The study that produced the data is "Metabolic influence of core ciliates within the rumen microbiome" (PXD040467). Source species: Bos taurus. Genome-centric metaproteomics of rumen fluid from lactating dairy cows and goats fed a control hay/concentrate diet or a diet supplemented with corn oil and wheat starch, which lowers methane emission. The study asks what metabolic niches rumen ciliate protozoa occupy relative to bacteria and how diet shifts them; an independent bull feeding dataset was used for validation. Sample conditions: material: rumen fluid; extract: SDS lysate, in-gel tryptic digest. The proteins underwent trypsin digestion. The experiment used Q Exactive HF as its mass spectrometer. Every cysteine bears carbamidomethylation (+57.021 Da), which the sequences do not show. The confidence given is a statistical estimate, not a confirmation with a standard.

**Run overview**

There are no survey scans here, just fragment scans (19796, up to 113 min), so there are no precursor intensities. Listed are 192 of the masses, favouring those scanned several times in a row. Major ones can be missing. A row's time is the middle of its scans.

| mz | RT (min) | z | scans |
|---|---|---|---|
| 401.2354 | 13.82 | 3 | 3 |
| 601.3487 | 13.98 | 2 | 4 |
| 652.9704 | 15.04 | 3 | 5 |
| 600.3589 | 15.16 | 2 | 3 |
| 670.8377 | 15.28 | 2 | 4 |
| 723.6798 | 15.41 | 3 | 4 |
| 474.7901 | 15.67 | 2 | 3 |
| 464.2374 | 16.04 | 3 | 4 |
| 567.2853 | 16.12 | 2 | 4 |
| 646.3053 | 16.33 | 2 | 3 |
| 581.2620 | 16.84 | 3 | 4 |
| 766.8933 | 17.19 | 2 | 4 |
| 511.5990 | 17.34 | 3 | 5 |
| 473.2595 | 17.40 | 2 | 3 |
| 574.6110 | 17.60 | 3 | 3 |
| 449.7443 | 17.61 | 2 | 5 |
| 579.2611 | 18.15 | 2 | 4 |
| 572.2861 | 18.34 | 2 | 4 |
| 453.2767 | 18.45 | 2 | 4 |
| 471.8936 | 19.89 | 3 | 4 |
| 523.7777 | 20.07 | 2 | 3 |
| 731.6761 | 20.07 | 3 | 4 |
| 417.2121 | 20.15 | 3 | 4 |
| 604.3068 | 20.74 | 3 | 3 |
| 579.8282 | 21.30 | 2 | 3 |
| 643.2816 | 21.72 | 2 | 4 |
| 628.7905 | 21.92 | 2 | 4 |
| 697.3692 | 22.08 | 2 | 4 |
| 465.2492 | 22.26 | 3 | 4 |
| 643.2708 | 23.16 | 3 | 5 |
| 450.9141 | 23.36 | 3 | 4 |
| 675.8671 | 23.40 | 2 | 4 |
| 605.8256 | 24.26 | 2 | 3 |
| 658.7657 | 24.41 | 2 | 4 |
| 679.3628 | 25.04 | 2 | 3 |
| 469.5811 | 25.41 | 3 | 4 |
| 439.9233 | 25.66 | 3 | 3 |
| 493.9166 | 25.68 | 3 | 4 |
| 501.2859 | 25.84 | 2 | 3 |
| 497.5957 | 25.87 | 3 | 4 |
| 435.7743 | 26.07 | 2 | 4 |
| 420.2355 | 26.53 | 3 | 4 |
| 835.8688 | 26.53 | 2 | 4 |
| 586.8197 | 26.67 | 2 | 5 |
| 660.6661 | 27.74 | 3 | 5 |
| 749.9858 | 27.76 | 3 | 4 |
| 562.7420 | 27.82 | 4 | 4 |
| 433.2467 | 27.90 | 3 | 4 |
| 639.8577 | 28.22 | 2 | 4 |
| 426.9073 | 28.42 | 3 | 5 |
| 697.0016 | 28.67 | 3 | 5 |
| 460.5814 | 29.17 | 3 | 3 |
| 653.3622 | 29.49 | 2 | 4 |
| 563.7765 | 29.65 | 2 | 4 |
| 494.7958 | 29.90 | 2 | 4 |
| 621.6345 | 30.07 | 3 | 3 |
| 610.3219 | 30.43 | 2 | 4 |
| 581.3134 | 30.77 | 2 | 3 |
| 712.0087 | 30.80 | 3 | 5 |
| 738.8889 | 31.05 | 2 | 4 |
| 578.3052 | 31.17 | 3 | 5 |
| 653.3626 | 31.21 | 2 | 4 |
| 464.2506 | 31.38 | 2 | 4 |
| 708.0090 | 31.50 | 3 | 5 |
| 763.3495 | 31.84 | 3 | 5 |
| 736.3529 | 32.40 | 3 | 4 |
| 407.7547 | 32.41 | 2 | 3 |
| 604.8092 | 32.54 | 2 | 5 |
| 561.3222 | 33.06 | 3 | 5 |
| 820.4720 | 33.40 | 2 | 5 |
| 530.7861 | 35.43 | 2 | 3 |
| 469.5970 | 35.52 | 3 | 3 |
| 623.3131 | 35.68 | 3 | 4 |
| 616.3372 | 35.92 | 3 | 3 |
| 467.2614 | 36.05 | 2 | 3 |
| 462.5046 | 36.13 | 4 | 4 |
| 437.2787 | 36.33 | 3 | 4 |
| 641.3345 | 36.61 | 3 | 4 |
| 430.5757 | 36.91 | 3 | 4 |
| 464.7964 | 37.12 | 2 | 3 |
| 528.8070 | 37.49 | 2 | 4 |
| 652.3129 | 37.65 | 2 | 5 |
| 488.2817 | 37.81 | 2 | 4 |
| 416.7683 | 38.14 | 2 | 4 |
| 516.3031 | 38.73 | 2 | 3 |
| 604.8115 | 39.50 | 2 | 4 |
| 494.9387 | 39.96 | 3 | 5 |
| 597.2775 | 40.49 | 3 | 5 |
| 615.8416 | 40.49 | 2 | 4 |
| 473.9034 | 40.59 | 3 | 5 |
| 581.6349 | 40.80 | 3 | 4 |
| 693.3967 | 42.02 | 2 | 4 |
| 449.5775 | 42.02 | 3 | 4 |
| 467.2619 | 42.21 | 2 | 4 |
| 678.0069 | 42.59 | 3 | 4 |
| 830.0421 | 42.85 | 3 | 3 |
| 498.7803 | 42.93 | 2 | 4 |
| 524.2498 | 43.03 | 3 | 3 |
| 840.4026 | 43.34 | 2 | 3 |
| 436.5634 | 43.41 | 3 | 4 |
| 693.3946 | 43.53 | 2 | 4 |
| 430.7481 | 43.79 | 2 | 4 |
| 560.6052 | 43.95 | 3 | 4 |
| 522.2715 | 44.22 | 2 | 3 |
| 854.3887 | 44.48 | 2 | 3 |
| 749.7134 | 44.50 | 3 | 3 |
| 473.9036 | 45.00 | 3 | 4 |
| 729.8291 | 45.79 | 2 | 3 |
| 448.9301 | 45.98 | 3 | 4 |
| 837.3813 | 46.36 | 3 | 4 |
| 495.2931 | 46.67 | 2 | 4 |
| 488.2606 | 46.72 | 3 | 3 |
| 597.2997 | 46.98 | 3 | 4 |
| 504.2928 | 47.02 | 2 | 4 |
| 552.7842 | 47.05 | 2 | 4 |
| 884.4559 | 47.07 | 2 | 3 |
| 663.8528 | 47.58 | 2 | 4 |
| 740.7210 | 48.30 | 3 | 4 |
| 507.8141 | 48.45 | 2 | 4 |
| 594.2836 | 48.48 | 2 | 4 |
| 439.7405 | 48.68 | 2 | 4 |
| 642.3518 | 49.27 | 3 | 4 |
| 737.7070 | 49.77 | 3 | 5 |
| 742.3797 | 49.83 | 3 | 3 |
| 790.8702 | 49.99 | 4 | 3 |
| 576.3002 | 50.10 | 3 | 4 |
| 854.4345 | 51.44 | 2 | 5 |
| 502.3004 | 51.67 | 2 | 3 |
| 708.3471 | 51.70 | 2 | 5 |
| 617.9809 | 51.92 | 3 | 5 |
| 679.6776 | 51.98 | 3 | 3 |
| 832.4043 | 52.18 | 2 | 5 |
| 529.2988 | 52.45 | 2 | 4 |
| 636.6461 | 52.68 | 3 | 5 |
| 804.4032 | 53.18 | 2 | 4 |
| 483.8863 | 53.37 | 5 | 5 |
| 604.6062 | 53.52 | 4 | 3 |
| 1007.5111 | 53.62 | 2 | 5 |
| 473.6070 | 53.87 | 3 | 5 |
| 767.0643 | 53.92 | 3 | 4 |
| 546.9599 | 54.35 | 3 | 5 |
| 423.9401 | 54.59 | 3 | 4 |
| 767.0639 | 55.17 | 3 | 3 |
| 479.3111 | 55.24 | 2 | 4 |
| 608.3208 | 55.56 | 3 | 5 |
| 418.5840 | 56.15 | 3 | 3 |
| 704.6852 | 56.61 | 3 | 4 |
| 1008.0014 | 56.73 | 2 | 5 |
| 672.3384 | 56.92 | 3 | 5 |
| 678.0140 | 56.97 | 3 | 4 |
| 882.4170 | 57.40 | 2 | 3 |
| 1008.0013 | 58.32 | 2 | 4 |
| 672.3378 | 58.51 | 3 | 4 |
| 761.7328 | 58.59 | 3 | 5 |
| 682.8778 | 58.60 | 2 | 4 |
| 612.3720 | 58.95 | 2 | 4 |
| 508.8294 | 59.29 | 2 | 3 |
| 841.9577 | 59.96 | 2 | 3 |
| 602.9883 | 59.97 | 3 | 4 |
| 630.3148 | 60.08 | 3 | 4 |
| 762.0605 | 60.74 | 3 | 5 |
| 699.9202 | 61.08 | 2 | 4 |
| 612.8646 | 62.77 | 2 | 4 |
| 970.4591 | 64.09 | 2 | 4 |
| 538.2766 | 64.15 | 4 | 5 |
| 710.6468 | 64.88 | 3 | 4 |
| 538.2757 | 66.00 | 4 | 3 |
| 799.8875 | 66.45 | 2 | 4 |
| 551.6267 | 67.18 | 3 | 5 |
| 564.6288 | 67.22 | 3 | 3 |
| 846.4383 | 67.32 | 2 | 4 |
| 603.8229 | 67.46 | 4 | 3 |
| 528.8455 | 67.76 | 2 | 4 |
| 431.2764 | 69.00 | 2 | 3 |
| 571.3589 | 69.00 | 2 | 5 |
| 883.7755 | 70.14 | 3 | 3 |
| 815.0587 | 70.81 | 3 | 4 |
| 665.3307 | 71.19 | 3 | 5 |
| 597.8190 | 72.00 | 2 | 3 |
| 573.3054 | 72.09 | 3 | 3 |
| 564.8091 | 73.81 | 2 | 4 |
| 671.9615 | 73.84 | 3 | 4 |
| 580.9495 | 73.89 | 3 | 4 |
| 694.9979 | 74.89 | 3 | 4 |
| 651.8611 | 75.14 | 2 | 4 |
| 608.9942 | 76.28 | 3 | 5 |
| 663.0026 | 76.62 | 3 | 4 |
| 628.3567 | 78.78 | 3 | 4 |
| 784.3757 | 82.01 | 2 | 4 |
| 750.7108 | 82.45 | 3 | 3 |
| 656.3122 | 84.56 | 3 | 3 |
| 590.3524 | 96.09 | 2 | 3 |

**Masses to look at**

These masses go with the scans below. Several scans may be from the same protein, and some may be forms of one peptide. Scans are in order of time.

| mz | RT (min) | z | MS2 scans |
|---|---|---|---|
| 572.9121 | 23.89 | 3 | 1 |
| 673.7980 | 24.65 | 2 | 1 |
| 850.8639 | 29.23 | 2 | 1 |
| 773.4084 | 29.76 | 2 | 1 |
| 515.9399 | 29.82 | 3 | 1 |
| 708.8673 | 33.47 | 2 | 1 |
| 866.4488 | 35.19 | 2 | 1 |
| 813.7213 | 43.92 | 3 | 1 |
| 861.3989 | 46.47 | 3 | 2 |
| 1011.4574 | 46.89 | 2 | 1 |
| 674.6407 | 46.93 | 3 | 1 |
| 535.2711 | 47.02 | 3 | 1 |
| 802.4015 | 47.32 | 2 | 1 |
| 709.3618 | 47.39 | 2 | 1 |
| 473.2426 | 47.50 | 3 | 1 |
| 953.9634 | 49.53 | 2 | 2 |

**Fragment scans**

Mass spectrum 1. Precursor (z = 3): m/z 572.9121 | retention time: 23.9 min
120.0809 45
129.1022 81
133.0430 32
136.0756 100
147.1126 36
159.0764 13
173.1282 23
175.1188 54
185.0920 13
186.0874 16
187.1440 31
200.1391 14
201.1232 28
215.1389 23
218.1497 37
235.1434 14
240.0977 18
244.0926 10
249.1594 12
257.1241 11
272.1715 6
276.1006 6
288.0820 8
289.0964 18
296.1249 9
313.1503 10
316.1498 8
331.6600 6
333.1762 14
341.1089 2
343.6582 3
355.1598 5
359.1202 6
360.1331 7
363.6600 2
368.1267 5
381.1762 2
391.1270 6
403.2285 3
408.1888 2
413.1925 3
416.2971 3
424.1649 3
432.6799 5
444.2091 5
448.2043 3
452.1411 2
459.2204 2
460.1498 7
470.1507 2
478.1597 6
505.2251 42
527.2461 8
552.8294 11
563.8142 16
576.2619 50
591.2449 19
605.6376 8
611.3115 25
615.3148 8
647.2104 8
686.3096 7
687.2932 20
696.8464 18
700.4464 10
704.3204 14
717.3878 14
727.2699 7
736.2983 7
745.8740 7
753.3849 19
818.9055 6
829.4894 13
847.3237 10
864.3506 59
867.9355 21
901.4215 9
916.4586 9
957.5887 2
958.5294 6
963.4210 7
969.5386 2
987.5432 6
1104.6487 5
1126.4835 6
Call: LSDAGM[Oxidation]YVCQAGDDAK 0.99
Source protein: Polymeric immunoglobulin receptor (PIGR, P81265)
What each peak is: 136.0756 imm Y; 129.1022 y1-H2O; 864.3506 y8; 576.2619 y6; 505.2251 y5; 218.1497 y2; 147.1126 y1; 133.0430 imm C(cam); 201.1232 b2; 173.1282 a2; 687.2932 y7-NH3; 591.2449 b6; 289.0964 int. CQ; 333.1762 y3; 200.1391 y2-H2O; 704.3204 y7; 257.1241 int. QAG; 244.0926 int. DAG; 847.3237 y8-NH3; 527.2461 b6-CH4SO; 288.0820 int. GDD; 316.1498 b3; 686.3096 y7-H2O; 360.1331 int. CQA; 736.2983 b7-H2O; 963.4210 y9; 391.1270 int. DAGM[Oxidation]; 1126.4835 y10; 359.1202 int. AGDD; 276.1006 int. AGM[Oxidation]; 444.2091 b5; 368.1267 int. GM[Oxidation]Y; 432.6799 y8++; 424.1649 y8-NH3++; 448.2043 y4; 343.6582 y7-H2O++
Another precursor seems to contribute: TTQQPPEQCDFKENGLLKR, charge 4, m/z 573.04; its peaks: 175.1188 y1; 416.2971 y3; 459.2204 b4; 700.4464 y6; 829.4894 y7; 957.5887 y8; 1104.6487 y9

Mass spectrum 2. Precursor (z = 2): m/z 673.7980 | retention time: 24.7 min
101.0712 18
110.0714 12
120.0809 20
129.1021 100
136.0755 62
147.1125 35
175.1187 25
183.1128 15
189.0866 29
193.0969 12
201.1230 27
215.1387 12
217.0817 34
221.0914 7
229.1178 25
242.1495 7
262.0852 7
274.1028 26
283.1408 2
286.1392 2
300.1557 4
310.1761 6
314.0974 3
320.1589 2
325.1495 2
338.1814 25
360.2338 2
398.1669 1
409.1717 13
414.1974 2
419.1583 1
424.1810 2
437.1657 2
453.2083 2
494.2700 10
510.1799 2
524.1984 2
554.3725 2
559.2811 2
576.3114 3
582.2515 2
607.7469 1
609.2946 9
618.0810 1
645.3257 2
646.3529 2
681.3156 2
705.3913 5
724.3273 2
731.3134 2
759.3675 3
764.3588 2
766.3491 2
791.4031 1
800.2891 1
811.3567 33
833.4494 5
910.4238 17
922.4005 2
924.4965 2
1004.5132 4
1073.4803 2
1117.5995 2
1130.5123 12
Call: SEGYVSDDYVGR 0.99
Source protein: Polymeric immunoglobulin receptor (PIGR, P81265)
What each peak is: 136.0755 imm Y; 217.0817 b2; 811.3567 y7; 189.0866 a2; 274.1028 b3; 175.1187 y1; 910.4238 y8; 409.1717 a4; 1130.5123 y10; 494.2700 y4; 609.2946 y5; 437.1657 b4; 724.3273 y6; 1073.4803 y9; 320.1589 int. GYV; 419.1583 b4-H2O

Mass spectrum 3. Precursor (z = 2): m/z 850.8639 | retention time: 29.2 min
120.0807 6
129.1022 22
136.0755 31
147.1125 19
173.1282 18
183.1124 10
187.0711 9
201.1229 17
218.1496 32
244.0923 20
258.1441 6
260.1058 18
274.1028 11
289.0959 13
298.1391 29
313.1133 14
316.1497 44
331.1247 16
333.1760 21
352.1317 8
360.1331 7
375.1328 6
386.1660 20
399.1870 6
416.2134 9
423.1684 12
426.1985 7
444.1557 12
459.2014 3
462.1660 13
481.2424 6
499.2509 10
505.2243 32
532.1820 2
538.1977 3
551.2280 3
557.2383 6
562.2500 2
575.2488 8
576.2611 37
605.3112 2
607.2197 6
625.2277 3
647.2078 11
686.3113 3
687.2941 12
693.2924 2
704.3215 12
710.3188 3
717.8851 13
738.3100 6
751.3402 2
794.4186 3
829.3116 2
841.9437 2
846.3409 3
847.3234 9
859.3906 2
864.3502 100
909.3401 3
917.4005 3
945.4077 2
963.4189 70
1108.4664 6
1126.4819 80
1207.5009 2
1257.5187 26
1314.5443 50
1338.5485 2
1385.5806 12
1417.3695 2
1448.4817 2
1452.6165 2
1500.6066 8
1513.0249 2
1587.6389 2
Compared with scan 1, this peptide measures about 16.00 Da lighter. Recurring here: that scan's y2, y3, y5, y6, y7, y8, y9 and y10. Shifted by that mass: that scan's b6 to 575.2488.
Call: LSDAGMYVCQAGDDAK 0.99
Source protein: Polymeric immunoglobulin receptor (PIGR, P81265)
What each peak is: 864.3502 y8; 1126.4819 y10; 963.4189 y9; 1314.5443 y12; 316.1497 b3; 576.2611 y6; 218.1496 y2; 505.2243 y5; 136.0755 imm Y; 298.1391 b3-H2O; 1257.5187 y11; 129.1022 y1-H2O; 333.1760 y3; 244.0923 int. DAG; 147.1125 y1; 260.1058 int. VC; 173.1282 a2; 201.1229 b2; 331.1247 int. SDAG; 289.0959 int. CQ; 704.3215 y7; 1385.5806 y13; 423.1684 int. YVC; 687.2941 y7-NH3; 274.1028 int. SDA; 183.1124 b2-H2O; 847.3234 y8-NH3; 187.0711 int. DA; 575.2488 b6; 352.1317 int. GMY; 1500.6066 y14; 426.1985 b5-H2O; 360.1331 int. CQA; 557.2383 b6-H2O; 738.3100 b7; 375.1328 int. DAGM; 1108.4664 y10-H2O; 846.3409 y8-H2O; 686.3113 y7-H2O; 459.2014 int. VCQA; 710.3188 a7; 551.2280 int. YVCQ; 693.2924 y13++; 1587.6389 y15; 945.4077 y9-H2O

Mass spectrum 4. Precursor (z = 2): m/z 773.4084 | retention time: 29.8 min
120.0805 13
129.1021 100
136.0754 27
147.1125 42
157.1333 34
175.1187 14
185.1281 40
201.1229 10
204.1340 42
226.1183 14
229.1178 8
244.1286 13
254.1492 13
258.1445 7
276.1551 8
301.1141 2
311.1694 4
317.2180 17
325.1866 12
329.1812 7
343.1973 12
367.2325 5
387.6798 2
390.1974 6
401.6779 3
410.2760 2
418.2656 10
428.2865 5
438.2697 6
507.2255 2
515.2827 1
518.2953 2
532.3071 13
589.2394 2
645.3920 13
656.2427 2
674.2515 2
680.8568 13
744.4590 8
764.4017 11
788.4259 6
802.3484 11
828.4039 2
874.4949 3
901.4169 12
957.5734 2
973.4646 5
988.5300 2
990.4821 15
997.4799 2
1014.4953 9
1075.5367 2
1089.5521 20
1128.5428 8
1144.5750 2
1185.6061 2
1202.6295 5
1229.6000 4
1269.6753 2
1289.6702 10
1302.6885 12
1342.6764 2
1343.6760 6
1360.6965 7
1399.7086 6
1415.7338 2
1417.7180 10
Call: KN[Deamidated]GGACNVVINTLGK 0.99
Source protein: Polymeric immunoglobulin receptor (PIGR, P81265)
What each peak is: 129.1021 y1-H2O; 147.1125 y1; 204.1340 y2; 317.2180 y3; 226.1183 b2-H2O; 244.1286 b2; 532.3071 y5; 645.3920 y6; 901.4169 b9; 1302.6885 y13; 764.4017 prec-H2O++; 802.3484 b8; 1417.7180 y14; 418.2656 y4; 1014.4953 b10; 1128.5428 b11; 744.4590 y7; 329.1812 int. INT; 1399.7086 b14; 311.1694 int. INT-H2O; 1229.6000 b12; 401.6779 b8++; 589.2394 b6; 1342.6764 b13; 957.5734 y9; 301.1141 int. N[Deamidated]GGA; 997.4799 b10-NH3; 515.2827 y5-NH3

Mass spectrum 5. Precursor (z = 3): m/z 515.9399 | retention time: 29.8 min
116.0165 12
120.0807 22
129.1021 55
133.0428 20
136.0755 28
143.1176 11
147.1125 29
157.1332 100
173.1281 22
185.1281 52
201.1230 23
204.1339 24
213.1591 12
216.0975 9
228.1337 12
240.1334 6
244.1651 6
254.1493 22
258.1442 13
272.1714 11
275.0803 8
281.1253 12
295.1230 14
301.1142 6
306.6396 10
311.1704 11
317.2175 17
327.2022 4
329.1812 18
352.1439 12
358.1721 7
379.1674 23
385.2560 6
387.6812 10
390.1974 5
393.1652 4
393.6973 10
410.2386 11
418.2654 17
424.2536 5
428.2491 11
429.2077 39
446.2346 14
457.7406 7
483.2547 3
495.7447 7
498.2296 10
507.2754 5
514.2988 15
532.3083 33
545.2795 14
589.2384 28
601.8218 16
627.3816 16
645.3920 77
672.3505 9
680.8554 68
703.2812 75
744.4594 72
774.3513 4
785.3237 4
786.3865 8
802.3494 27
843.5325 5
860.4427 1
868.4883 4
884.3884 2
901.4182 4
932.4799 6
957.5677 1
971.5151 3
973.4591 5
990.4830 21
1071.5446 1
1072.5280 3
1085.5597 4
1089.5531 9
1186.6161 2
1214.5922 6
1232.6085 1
The same neutral mass as scan 4, at another charge and at about the same time. Shared peaks include that scan's y1, y2, y3, y4, y5, y6, y7 and y9.
Call: KN[Deamidated]GGACNVVINTLGK 0.95
Source protein: Polymeric immunoglobulin receptor (PIGR, P81265)
What each peak is: 645.3920 y6; 703.2812 b7; 744.4594 y7; 129.1021 y1-H2O; 429.2077 b5; 532.3083 y5; 147.1125 y1; 589.2384 b6; 802.3494 b8; 204.1339 y2; 201.1230 y4-NH3++; 133.0428 imm C(cam); 329.1812 int. INT; 418.2654 y4; 317.2175 y3; 627.3816 y6-H2O; 514.2988 y5-H2O; 295.1230 b6++; 258.1442 y5-NH3++; 228.1337 int. IN; 213.1591 int. VI; 352.1439 b7++; 311.1704 int. INT-H2O; 428.2491 int. VINT; 216.0975 int. NT; 275.0803 int. CN; 358.1721 b4; 301.1142 int. N[Deamidated]GGA; 843.5325 y8; 327.2022 int. VIN; 393.1652 b8-NH3++; 785.3237 b8-NH3; 901.4182 b9; 774.3513 a8; 884.3884 b9-NH3; 957.5677 y9

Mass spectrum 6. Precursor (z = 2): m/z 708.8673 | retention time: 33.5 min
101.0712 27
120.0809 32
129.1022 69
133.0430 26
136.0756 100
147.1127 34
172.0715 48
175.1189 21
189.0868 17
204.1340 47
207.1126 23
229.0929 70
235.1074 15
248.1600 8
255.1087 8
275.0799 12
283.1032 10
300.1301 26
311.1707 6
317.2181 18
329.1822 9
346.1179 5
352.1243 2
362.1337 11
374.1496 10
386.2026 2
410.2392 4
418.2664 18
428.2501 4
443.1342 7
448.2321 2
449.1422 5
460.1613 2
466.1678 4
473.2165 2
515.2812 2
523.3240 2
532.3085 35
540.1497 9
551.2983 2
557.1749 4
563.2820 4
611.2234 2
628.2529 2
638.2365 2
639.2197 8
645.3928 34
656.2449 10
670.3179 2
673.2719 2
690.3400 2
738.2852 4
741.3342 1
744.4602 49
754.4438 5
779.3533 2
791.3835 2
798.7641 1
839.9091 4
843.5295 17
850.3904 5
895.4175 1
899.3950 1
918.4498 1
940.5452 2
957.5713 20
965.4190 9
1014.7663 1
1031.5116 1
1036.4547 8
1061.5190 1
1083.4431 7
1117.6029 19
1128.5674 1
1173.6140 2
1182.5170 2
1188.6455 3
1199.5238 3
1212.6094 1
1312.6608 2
Against scan 5, the neutral mass is about 129.08 Da lighter. Shared peaks include that scan's y2, y3, y4, y5, y6, y7, y8 and y9. Shifted by that mass: that scan's b4 to 229.0929 (b3 here), b5 to 300.1301 (b4 here), b6 to 460.1613 (b5 here), b8 to 673.2719 (b7 here).
Call: NGGACNVVINTLGK 0.99
Source protein: Polymeric immunoglobulin receptor (PIGR, P81265)
What each peak is: 229.0929 b3; 129.1022 y1-H2O; 744.4602 y7; 172.0715 b2; 204.1340 y2; 532.3085 y5; 645.3928 y6; 147.1127 y1; 133.0430 imm C(cam); 300.1301 b4; 957.5713 y9; 1117.6029 y10; 317.2181 y3; 418.2664 y4; 843.5295 y8; 275.0799 int. CN; 656.2449 b7-NH3; 283.1032 b4-NH3; 374.1496 int. CNV; 329.1822 int. INT; 443.1342 b5-NH3; 311.1707 int. INT-H2O; 346.1179 int. ACN; 557.1749 b6-NH3; 428.2501 int. VINT; 1188.6455 y11; 460.1613 b5; 673.2719 b7; 515.2812 y5-NH3; 386.2026 int. NTLG; 473.2165 int. CNVV; 940.5452 y9-NH3

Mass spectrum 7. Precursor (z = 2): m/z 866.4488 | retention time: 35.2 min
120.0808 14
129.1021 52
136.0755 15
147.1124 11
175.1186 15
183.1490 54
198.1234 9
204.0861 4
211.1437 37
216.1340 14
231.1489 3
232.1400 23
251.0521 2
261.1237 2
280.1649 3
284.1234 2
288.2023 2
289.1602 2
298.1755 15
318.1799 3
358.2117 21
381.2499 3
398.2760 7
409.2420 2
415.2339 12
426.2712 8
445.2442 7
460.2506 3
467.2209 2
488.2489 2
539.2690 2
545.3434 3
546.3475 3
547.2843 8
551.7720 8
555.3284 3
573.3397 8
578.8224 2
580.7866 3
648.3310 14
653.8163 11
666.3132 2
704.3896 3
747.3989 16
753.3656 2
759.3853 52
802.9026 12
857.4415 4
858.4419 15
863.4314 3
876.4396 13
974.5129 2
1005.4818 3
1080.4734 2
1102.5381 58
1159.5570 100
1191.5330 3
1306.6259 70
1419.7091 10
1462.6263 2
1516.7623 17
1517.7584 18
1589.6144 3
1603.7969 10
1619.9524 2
Call: KSPIFGPEEVTSVEGR 0.99
Source protein: Polymeric immunoglobulin receptor (PIGR, P81265)
What each peak is: 1159.5570 y11; 1306.6259 y12; 1102.5381 y10; 183.1490 int. PI-CO; 211.1437 int. PI; 232.1400 y2; 358.2117 int. PIF; 1517.7584 y14 isotope; 1516.7623 y14; 747.3989 y7; 298.1755 int. SPI; 175.1186 y1; 648.3310 y6; 120.0808 imm F; 216.1340 b2; 876.4396 y8; 415.2339 int. PIFG; 653.8163 y12++; 1603.7969 y15; 1419.7091 y13; 198.1234 b2-H2O; 573.3397 b5; 547.2843 y5; 551.7720 y10++; 426.2712 b4; 445.2442 int. SPIF; 398.2760 a4; 857.4415 prec-H2O++; 460.2506 y4; 280.1649 int. SPI-H2O; 1005.4818 y9; 555.3284 b5-H2O; 545.3434 a5; 318.1799 int. IFG; 409.2420 b4-NH3; 284.1234 int. GPE

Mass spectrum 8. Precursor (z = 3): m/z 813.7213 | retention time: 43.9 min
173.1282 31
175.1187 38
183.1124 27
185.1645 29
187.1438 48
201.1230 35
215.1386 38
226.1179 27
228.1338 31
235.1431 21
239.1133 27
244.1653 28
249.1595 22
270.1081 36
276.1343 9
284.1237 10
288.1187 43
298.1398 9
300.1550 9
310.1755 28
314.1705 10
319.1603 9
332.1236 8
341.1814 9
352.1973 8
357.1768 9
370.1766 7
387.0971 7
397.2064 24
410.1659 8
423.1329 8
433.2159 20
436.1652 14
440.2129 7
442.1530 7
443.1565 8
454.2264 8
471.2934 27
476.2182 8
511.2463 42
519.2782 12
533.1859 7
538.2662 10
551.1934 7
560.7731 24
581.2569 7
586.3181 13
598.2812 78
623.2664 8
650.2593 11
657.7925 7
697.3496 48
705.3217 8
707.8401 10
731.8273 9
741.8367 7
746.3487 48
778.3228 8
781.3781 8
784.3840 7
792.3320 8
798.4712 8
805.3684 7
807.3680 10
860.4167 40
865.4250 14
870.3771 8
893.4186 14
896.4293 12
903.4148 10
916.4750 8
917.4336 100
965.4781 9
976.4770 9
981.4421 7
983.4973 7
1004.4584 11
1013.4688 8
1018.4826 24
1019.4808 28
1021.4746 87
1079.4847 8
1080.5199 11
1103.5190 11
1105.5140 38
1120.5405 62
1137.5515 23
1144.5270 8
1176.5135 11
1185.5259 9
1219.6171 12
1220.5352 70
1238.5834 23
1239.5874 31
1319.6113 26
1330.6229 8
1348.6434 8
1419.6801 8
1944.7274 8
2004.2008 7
Call: KTIQDCFQVVDSTGYVSNSYK 0.99
Source protein: Polymeric immunoglobulin receptor (PIGR, P81265)
What each peak is: 917.4336 y8; 1021.4746 b8; 598.2812 y5; 1220.5352 y11; 1120.5405 b9; 697.3496 y6; 746.3487 b6; 187.1438 int. TI-CO; 511.2463 y4; 860.4167 y7; 215.1386 int. TI; 1105.5140 y10; 228.1338 int. QV; 1019.4808 y9 isotope; 310.1755 y2; 471.2934 b4; 1319.6113 y12; 560.7731 b9++; 1018.4826 y9; 397.2064 y3; 893.4186 b7; 436.1652 int. CFQ; 865.4250 a7; 586.3181 b5; 1219.6171 b10; 1103.5190 b9-NH3; 1004.4584 b8-NH3; 314.1705 int. VVD; 357.1768 int. IQD; 276.1343 int. FQ; 1013.4688 b18-NH3++; 781.3781 b14-H2O++; 423.1329 int. DCF; 551.1934 int. QDCF; 581.2569 y5-NH3

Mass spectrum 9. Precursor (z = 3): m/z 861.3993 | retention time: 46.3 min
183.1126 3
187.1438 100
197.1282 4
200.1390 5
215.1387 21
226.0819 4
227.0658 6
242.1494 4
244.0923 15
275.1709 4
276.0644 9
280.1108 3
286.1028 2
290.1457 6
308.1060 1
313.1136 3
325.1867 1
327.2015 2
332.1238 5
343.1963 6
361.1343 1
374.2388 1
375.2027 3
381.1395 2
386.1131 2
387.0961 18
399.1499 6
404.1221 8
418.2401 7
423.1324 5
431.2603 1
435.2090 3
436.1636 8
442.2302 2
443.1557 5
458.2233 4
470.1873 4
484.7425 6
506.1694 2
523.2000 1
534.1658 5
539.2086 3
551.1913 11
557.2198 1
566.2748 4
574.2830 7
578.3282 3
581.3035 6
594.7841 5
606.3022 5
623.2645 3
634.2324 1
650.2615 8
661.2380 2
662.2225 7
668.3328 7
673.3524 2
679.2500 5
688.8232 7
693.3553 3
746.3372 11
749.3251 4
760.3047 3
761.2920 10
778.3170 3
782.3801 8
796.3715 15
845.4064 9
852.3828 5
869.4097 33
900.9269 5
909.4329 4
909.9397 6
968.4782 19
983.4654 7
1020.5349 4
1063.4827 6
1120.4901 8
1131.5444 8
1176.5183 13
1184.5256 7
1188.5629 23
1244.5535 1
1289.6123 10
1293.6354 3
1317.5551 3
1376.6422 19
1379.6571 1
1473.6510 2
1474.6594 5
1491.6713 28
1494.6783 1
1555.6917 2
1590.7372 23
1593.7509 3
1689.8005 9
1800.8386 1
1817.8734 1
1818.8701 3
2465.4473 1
Call: TIQDCFQVVDSTGYVSNSYKDR 0.99
Source protein: Polymeric immunoglobulin receptor (PIGR, P81265)
What each peak is: 187.1438 a2; 869.4097 y7; 1491.6713 y13; 1188.5629 y10; 1590.7372 y14; 215.1387 b2; 1376.6422 y12; 968.4782 y8; 244.0923 int. QD; 551.1913 int. QDCF; 746.3372 y13++; 1289.6123 y11; 276.0644 int. DC; 845.4064 y15++; 1689.8005 y15; 404.1221 int. QDC; 436.1636 int. CFQ; 1131.5444 y9; 1120.4901 y19++; 782.3801 y6; 1184.5256 y20++; 418.2401 y3; 688.8232 y12++; 668.3328 y5; 290.1457 y2; 484.7425 y8++; 581.3035 y4; 343.1963 b3; 909.9397 y16++ isotope; 594.7841 y10++; 423.1324 int. DCF; 900.9269 y16-NH3++; 852.3828 y7-NH3; 197.1282 b2-H2O; 909.4329 y16++; 242.1494 int. IQ; 458.2233 b4; 566.2748 y9++; 280.1108 int. CF-CO; 375.2027 int. FQV; 435.2090 y7++; 442.2302 int. QVVD; 1473.6510 y13-H2O; 327.2015 int. QVV; 361.1343 int. DSTG; 325.1867 b3-H2O; 1817.8734 y16; 308.1060 int. CF

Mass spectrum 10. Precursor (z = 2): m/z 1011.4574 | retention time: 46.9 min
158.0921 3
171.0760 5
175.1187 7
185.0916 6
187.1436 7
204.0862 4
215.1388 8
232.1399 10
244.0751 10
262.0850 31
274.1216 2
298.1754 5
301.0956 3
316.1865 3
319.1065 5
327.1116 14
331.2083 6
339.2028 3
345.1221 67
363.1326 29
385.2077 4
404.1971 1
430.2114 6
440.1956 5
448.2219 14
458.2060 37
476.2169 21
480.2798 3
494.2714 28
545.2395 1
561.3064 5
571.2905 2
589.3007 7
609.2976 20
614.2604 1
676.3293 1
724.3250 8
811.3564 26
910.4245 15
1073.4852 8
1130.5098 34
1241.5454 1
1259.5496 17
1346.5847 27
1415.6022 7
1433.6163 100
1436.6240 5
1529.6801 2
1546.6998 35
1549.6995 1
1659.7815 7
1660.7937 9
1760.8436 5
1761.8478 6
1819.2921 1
Against scan 2, this peptide measures about 675.32 Da heavier. The peaks in common include scan 2's y1, y4, y5, y6, y7, y8, y9 and y10.
Call: CTTLISSEGYVSDDYVGR 0.99
Source protein: Polymeric immunoglobulin receptor (PIGR, P81265)
What each peak is: 1433.6163 y13; 345.1221 b3-H2O; 458.2060 b4-H2O; 1546.6998 y14; 1130.5098 y10; 262.0850 b2; 363.1326 b3; 494.2714 y4; 1346.5847 y12; 811.3564 y7; 476.2169 b4; 609.2976 y5; 1259.5496 y11; 910.4245 y8; 448.2219 a4; 232.1399 y2; 244.0751 b2-H2O; 1660.7937 y15 isotope; 215.1388 int. TL; 724.3250 y6; 1073.4852 y9; 175.1187 y1; 589.3007 b5; 1415.6022 y13-H2O; 187.1436 int. TL-CO; 1659.7815 y15; 331.2083 y3; 1761.8478 y16 isotope; 298.1754 int. TTL-H2O; 561.3064 a5; 1760.8436 y16; 316.1865 int. TTL; 158.0921 y1-NH3; 571.2905 b5-H2O; 1529.6801 y14-NH3; 1241.5454 y11-H2O; 676.3293 b6

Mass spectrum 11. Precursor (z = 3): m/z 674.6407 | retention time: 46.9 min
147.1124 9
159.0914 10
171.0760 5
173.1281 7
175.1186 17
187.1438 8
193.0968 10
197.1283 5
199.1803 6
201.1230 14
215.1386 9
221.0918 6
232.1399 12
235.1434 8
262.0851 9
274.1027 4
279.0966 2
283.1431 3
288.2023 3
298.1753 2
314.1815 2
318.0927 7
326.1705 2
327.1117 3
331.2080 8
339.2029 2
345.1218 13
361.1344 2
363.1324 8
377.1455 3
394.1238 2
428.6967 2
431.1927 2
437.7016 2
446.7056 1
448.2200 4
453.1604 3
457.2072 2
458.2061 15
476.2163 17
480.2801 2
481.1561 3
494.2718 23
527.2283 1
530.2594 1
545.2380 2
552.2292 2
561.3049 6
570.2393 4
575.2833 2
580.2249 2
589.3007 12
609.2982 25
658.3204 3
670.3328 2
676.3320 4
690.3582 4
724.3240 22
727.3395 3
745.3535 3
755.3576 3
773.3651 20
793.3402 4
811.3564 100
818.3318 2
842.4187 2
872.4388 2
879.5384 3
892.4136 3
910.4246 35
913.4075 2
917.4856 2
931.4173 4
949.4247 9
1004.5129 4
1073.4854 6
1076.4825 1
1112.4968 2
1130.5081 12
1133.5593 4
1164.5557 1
Same neutral mass as scan 10, in a different charge state and at about the same time. Recurring here: that scan's y3, y4, y5, y6, y7, y8, y9 and y10.
Call: CTTLISSEGYVSDDYVGR 0.99
Source protein: Polymeric immunoglobulin receptor (PIGR, P81265)
What each peak is: 811.3564 y7; 910.4246 y8; 609.2982 y5; 494.2718 y4; 724.3240 y6; 476.2163 b4; 175.1186 y1; 458.2061 b4-H2O; 201.1230 int. IS; 345.1218 b3-H2O; 589.3007 b5; 1130.5081 y10; 232.1399 y2; 193.0968 int. GY-CO; 949.4247 b9; 262.0851 b2; 215.1386 int. TL; 363.1324 b3; 331.2080 y3; 187.1438 int. TL-CO; 318.0927 int. SDD; 173.1281 int. IS-CO; 221.0918 int. GY; 1073.4854 y9; 561.3049 a5; 197.1283 int. TL-H2O; 931.4173 b9-H2O; 274.1027 int. SEG; 448.2200 a4; 793.3402 y7-H2O; 676.3320 b6; 892.4136 b8; 658.3204 b6-H2O; 745.3535 b7-H2O; 481.1561 int. SDDY; 361.1344 int. SSEG; 1112.4968 b10; 279.0966 int. DY; 394.1238 int. DDY; 314.1815 y3-NH3; 446.7056 y8-H2O++
Another precursor seems to contribute: SEESNLCELLR, charge 2, m/z 675.32; its peaks: 288.2023 y2; 690.3582 y5; 917.4856 y7; 1004.5129 y8; 1133.5593 y9

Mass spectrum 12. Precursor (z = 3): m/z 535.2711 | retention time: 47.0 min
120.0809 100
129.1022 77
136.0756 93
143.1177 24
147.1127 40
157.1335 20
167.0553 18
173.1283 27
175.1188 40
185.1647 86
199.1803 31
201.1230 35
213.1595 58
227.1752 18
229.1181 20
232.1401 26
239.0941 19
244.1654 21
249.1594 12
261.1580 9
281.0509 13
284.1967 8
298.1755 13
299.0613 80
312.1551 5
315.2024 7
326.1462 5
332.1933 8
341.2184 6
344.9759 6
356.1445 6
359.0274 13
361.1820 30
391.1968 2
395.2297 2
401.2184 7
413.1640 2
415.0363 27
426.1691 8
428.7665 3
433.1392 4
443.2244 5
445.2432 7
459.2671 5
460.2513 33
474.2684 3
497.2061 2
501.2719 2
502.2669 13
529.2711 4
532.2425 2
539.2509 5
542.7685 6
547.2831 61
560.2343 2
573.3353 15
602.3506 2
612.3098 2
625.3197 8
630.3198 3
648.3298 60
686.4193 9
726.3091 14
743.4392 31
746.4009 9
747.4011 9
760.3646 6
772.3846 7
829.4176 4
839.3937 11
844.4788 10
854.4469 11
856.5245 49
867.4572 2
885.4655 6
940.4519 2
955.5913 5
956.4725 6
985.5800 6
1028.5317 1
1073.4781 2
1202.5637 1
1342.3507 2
Relative to scan 7, the neutral mass is about 128.09 Da lighter. Shared peaks include scan 7's y1, y2, y4, y5, y6 and y7. Shifted by that mass: that scan's b4 to 298.1755 (b3 here), b5 to 445.2432 (b4 here).
Call: SPIFGPEEVTSVEGR 0.99
Source protein: Polymeric immunoglobulin receptor (PIGR, P81265)
What each peak is: 120.0809 imm F; 547.2831 y5; 648.3298 y6; 175.1188 y1; 460.2513 y4; 361.1820 y3; 232.1401 y2; 298.1755 b3; 502.2669 b5; 839.3937 b8-H2O; 747.4011 y7; 445.2432 b4; 356.1445 int. PEE; 542.7685 y10-H2O++; 956.4725 b9; 443.2244 y4-NH3; 529.2711 prec-H2O+++; 630.3198 y6-H2O; 474.2684 a5; 413.1640 int. GPEE

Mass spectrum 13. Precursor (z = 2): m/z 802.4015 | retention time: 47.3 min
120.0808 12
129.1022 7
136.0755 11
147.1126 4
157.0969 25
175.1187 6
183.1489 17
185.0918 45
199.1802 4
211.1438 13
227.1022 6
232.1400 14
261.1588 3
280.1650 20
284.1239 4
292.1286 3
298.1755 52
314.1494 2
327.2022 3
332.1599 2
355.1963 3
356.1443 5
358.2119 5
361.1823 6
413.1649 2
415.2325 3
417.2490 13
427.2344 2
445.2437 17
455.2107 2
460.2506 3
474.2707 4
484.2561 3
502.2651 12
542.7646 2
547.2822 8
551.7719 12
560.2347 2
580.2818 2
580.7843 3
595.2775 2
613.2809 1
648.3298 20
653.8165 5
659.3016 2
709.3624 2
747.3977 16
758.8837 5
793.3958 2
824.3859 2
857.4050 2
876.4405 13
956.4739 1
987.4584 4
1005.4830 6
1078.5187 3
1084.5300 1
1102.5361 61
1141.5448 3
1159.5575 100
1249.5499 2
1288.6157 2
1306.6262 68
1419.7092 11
The same neutral mass as scan 12, at another charge and at about the same time. Shared peaks include that scan's b9, y1, y2, y3, y4, y5, y6 and y7.
Call: SPIFGPEEVTSVEGR 0.99
Source protein: Polymeric immunoglobulin receptor (PIGR, P81265)
What each peak is: 1159.5575 y11; 1306.6262 y12; 1102.5361 y10; 298.1755 b3; 185.0918 b2; 157.0969 a2; 280.1650 b3-H2O; 648.3298 y6; 183.1489 int. PI-CO; 445.2437 b4; 747.3977 y7; 232.1400 y2; 876.4405 y8; 211.1438 int. PI; 417.2490 a4; 502.2651 b5; 551.7719 y10++; 120.0808 imm F; 1419.7092 y13; 547.2822 y5; 361.1823 y3; 175.1187 y1; 227.1022 int. PE; 1005.4830 y9; 758.8837 y14++; 358.2119 int. PIF; 356.1443 int. PEE; 653.8165 y12++; 474.2707 a5; 284.1239 int. GPE; 460.2506 y4; 484.2561 b5-H2O; 1141.5448 y11-H2O; 261.1588 int. IF; 415.2325 int. PIFG; 580.7843 y11++ isotope; 413.1649 int. GPEE; 427.2344 b4-H2O; 580.2818 y11++; 455.2107 int. PEEV; 857.4050 b8; 542.7646 y10-H2O++; 793.3958 prec-H2O++; 1288.6157 y12-H2O; 1084.5300 y10-H2O; 956.4739 b9

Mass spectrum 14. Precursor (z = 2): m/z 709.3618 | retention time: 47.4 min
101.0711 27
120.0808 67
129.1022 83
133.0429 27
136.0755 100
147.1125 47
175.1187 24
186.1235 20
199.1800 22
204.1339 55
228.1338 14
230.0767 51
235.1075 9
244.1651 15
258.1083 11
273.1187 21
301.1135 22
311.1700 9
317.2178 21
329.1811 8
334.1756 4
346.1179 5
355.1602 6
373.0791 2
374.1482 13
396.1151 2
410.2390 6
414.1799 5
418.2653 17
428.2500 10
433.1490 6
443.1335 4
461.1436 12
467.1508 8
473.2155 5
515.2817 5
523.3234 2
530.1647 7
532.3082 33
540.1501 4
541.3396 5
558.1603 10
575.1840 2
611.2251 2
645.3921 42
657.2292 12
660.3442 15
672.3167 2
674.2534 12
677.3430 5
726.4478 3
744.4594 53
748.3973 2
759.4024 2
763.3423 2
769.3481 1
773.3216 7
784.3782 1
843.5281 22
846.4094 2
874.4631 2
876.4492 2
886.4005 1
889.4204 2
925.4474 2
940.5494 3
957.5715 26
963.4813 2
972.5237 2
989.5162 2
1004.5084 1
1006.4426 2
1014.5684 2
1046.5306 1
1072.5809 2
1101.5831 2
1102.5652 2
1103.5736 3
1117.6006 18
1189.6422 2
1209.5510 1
Relative to scan 6, this peptide measures about 0.99 Da heavier. Shared peaks include scan 6's y3, y4, y5, y6, y7, y8, y9 and y10. Shifted by that mass: scan 6's b3 to 230.0767, b4 to 301.1135, b5 to 461.1436, b7 to 674.2534.
Call: N[Deamidated]GGACNVVINTLGK 0.99
Source protein: Polymeric immunoglobulin receptor (PIGR, P81265)
What each peak is: 129.1022 y1-H2O; 204.1339 y2; 744.4594 y7; 230.0767 b3; 147.1125 y1; 645.3921 y6; 532.3082 y5; 133.0429 imm C(cam); 957.5715 y9; 301.1135 b4; 843.5281 y8; 273.1187 a4; 317.2178 y3; 186.1235 y2-H2O; 1117.6006 y10; 418.2653 y4; 228.1338 int. IN; 374.1482 int. CNV; 674.2534 b7; 461.1436 b5; 657.2292 b7-NH3; 558.1603 b6-NH3; 428.2500 int. VINT; 311.1700 int. INT-H2O; 329.1811 int. INT; 773.3216 b8; 433.1490 a5; 473.2155 int. CNVV; 515.2817 y5-NH3; 346.1179 int. ACN; 443.1335 b5-H2O; 940.5494 y9-NH3; 726.4478 y7-H2O; 575.1840 b6; 886.4005 b9

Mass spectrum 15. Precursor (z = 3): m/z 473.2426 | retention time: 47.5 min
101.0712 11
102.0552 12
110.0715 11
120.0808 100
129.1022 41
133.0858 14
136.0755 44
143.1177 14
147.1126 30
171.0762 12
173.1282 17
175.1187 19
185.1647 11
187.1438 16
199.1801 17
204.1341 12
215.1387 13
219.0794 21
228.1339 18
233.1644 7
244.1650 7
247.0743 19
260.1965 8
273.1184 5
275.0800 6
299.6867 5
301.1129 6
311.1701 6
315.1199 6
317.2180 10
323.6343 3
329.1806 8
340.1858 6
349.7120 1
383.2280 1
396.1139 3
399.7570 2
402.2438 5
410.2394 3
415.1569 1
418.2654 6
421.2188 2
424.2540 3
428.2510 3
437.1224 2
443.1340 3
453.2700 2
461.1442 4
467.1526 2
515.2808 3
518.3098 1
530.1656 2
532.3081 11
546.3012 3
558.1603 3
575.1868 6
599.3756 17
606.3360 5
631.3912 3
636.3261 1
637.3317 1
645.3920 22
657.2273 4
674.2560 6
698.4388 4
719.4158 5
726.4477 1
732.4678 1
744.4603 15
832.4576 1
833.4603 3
The same neutral mass as scan 14, at another charge and at about the same time. Shared peaks include scan 14's b7, y1, y2, y3, y4, y5, y6 and y7.
Call: N[Deamidated]GGACNVVINTLGK 0.95
Source protein: Polymeric immunoglobulin receptor (PIGR, P81265)
What each peak is: 129.1022 y1-H2O; 147.1126 y1; 645.3920 y6; 744.4603 y7; 204.1341 y2; 532.3081 y5; 317.2180 y3; 329.1806 int. INT; 311.1701 int. INT-H2O; 575.1868 b6; 418.2654 y4; 674.2560 b7; 301.1129 b4; 273.1184 a4; 461.1442 b5; 657.2273 b7-NH3; 558.1603 b6-NH3; 428.2510 int. VINT; 515.2808 y5-NH3; 443.1340 b5-H2O; 726.4477 y7-H2O

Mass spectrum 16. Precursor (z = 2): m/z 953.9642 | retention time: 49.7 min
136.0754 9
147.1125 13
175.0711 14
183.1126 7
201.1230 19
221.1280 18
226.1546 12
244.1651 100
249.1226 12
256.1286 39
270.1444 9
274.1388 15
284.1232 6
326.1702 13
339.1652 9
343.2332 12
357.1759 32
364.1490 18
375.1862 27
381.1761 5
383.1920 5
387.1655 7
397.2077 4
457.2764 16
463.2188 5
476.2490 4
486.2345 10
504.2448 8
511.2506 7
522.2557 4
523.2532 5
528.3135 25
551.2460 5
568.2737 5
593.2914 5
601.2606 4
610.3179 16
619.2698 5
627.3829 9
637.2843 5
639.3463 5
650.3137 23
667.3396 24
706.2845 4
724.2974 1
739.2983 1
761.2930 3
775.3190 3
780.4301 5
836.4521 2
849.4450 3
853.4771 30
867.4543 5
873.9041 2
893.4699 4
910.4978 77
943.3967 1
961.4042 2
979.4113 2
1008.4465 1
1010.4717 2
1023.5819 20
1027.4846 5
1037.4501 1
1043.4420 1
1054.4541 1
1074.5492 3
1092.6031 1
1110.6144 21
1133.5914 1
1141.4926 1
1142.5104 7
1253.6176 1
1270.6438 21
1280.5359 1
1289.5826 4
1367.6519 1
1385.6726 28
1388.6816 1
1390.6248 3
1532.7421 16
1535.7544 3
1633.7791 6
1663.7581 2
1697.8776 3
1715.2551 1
Call: SSVTFDCSLGPEVANVPK 0.99
Source protein: Polymeric immunoglobulin receptor (PIGR, P81265)
What each peak is: 244.1651 y2; 910.4978 y9; 256.1286 b3-H2O; 357.1759 b4-H2O; 853.4771 y8; 1385.6726 y13; 375.1862 b4; 528.3135 y5; 1270.6438 y12; 1110.6144 y11; 1023.5819 y10; 201.1230 int. VT; 221.1280 int. TF-CO; 364.1490 int. TFD; 457.2764 y4; 610.3179 int. PEVANV; 1532.7421 y14; 274.1388 b3; 175.0711 b2; 326.1702 int. PEV; 147.1125 y1; 226.1546 y2-H2O; 343.2332 y3; 249.1226 int. TF; 627.3829 y6; 504.2448 b5-H2O; 511.2506 int. PEVAN; 183.1126 int. VT-H2O; 284.1232 int. GPE; 1633.7791 y15; 619.2698 b6-H2O; 383.1920 int. GPEV; 463.2188 int. VTFD; 637.2843 b6; 397.2077 int. LGPE; 522.2557 b5; 893.4699 y9-NH3; 836.4521 y8-NH3; 979.4113 b9-H2O; 1663.7581 b16; 1367.6519 y13-H2O; 1280.5359 b12; 1054.4541 b10; 1253.6176 y12-NH3; 1092.6031 y11-H2O

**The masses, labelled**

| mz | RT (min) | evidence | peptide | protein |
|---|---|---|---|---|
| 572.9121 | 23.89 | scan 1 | LSDAGM[Oxidation]YVCQAGDDAK | PIGR |
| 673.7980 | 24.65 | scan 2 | SEGYVSDDYVGR | PIGR |
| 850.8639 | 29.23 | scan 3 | LSDAGMYVCQAGDDAK | PIGR |
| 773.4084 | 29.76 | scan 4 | KN[Deamidated]GGACNVVINTLGK | PIGR |
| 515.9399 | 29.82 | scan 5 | KN[Deamidated]GGACNVVINTLGK | PIGR |
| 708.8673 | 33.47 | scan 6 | NGGACNVVINTLGK | PIGR |
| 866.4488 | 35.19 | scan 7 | KSPIFGPEEVTSVEGR | PIGR |
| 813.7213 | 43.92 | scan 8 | KTIQDCFQVVDSTGYVSNSYK | PIGR |
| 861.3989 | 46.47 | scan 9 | TIQDCFQVVDSTGYVSNSYKDR | PIGR |
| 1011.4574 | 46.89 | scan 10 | CTTLISSEGYVSDDYVGR | PIGR |
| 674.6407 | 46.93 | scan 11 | CTTLISSEGYVSDDYVGR | PIGR |
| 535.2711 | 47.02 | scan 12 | SPIFGPEEVTSVEGR | PIGR |
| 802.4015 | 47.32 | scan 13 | SPIFGPEEVTSVEGR | PIGR |
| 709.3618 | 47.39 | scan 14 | N[Deamidated]GGACNVVINTLGK | PIGR |
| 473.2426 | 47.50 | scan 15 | N[Deamidated]GGACNVVINTLGK | PIGR |
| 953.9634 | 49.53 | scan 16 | SSVTFDCSLGPEVANVPK | PIGR |

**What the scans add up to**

- Scans 1, 2, 3, 4, 5, 6, 7, 8, 9, 10, 11, 12, 13, 14, 15 and 16: 10 peptides of Polymeric immunoglobulin receptor (PIGR, P81265). These scans cover residues 19-34, 64-81, 168-190, 212-227, 251-268 and 274-288 of its 757 residues.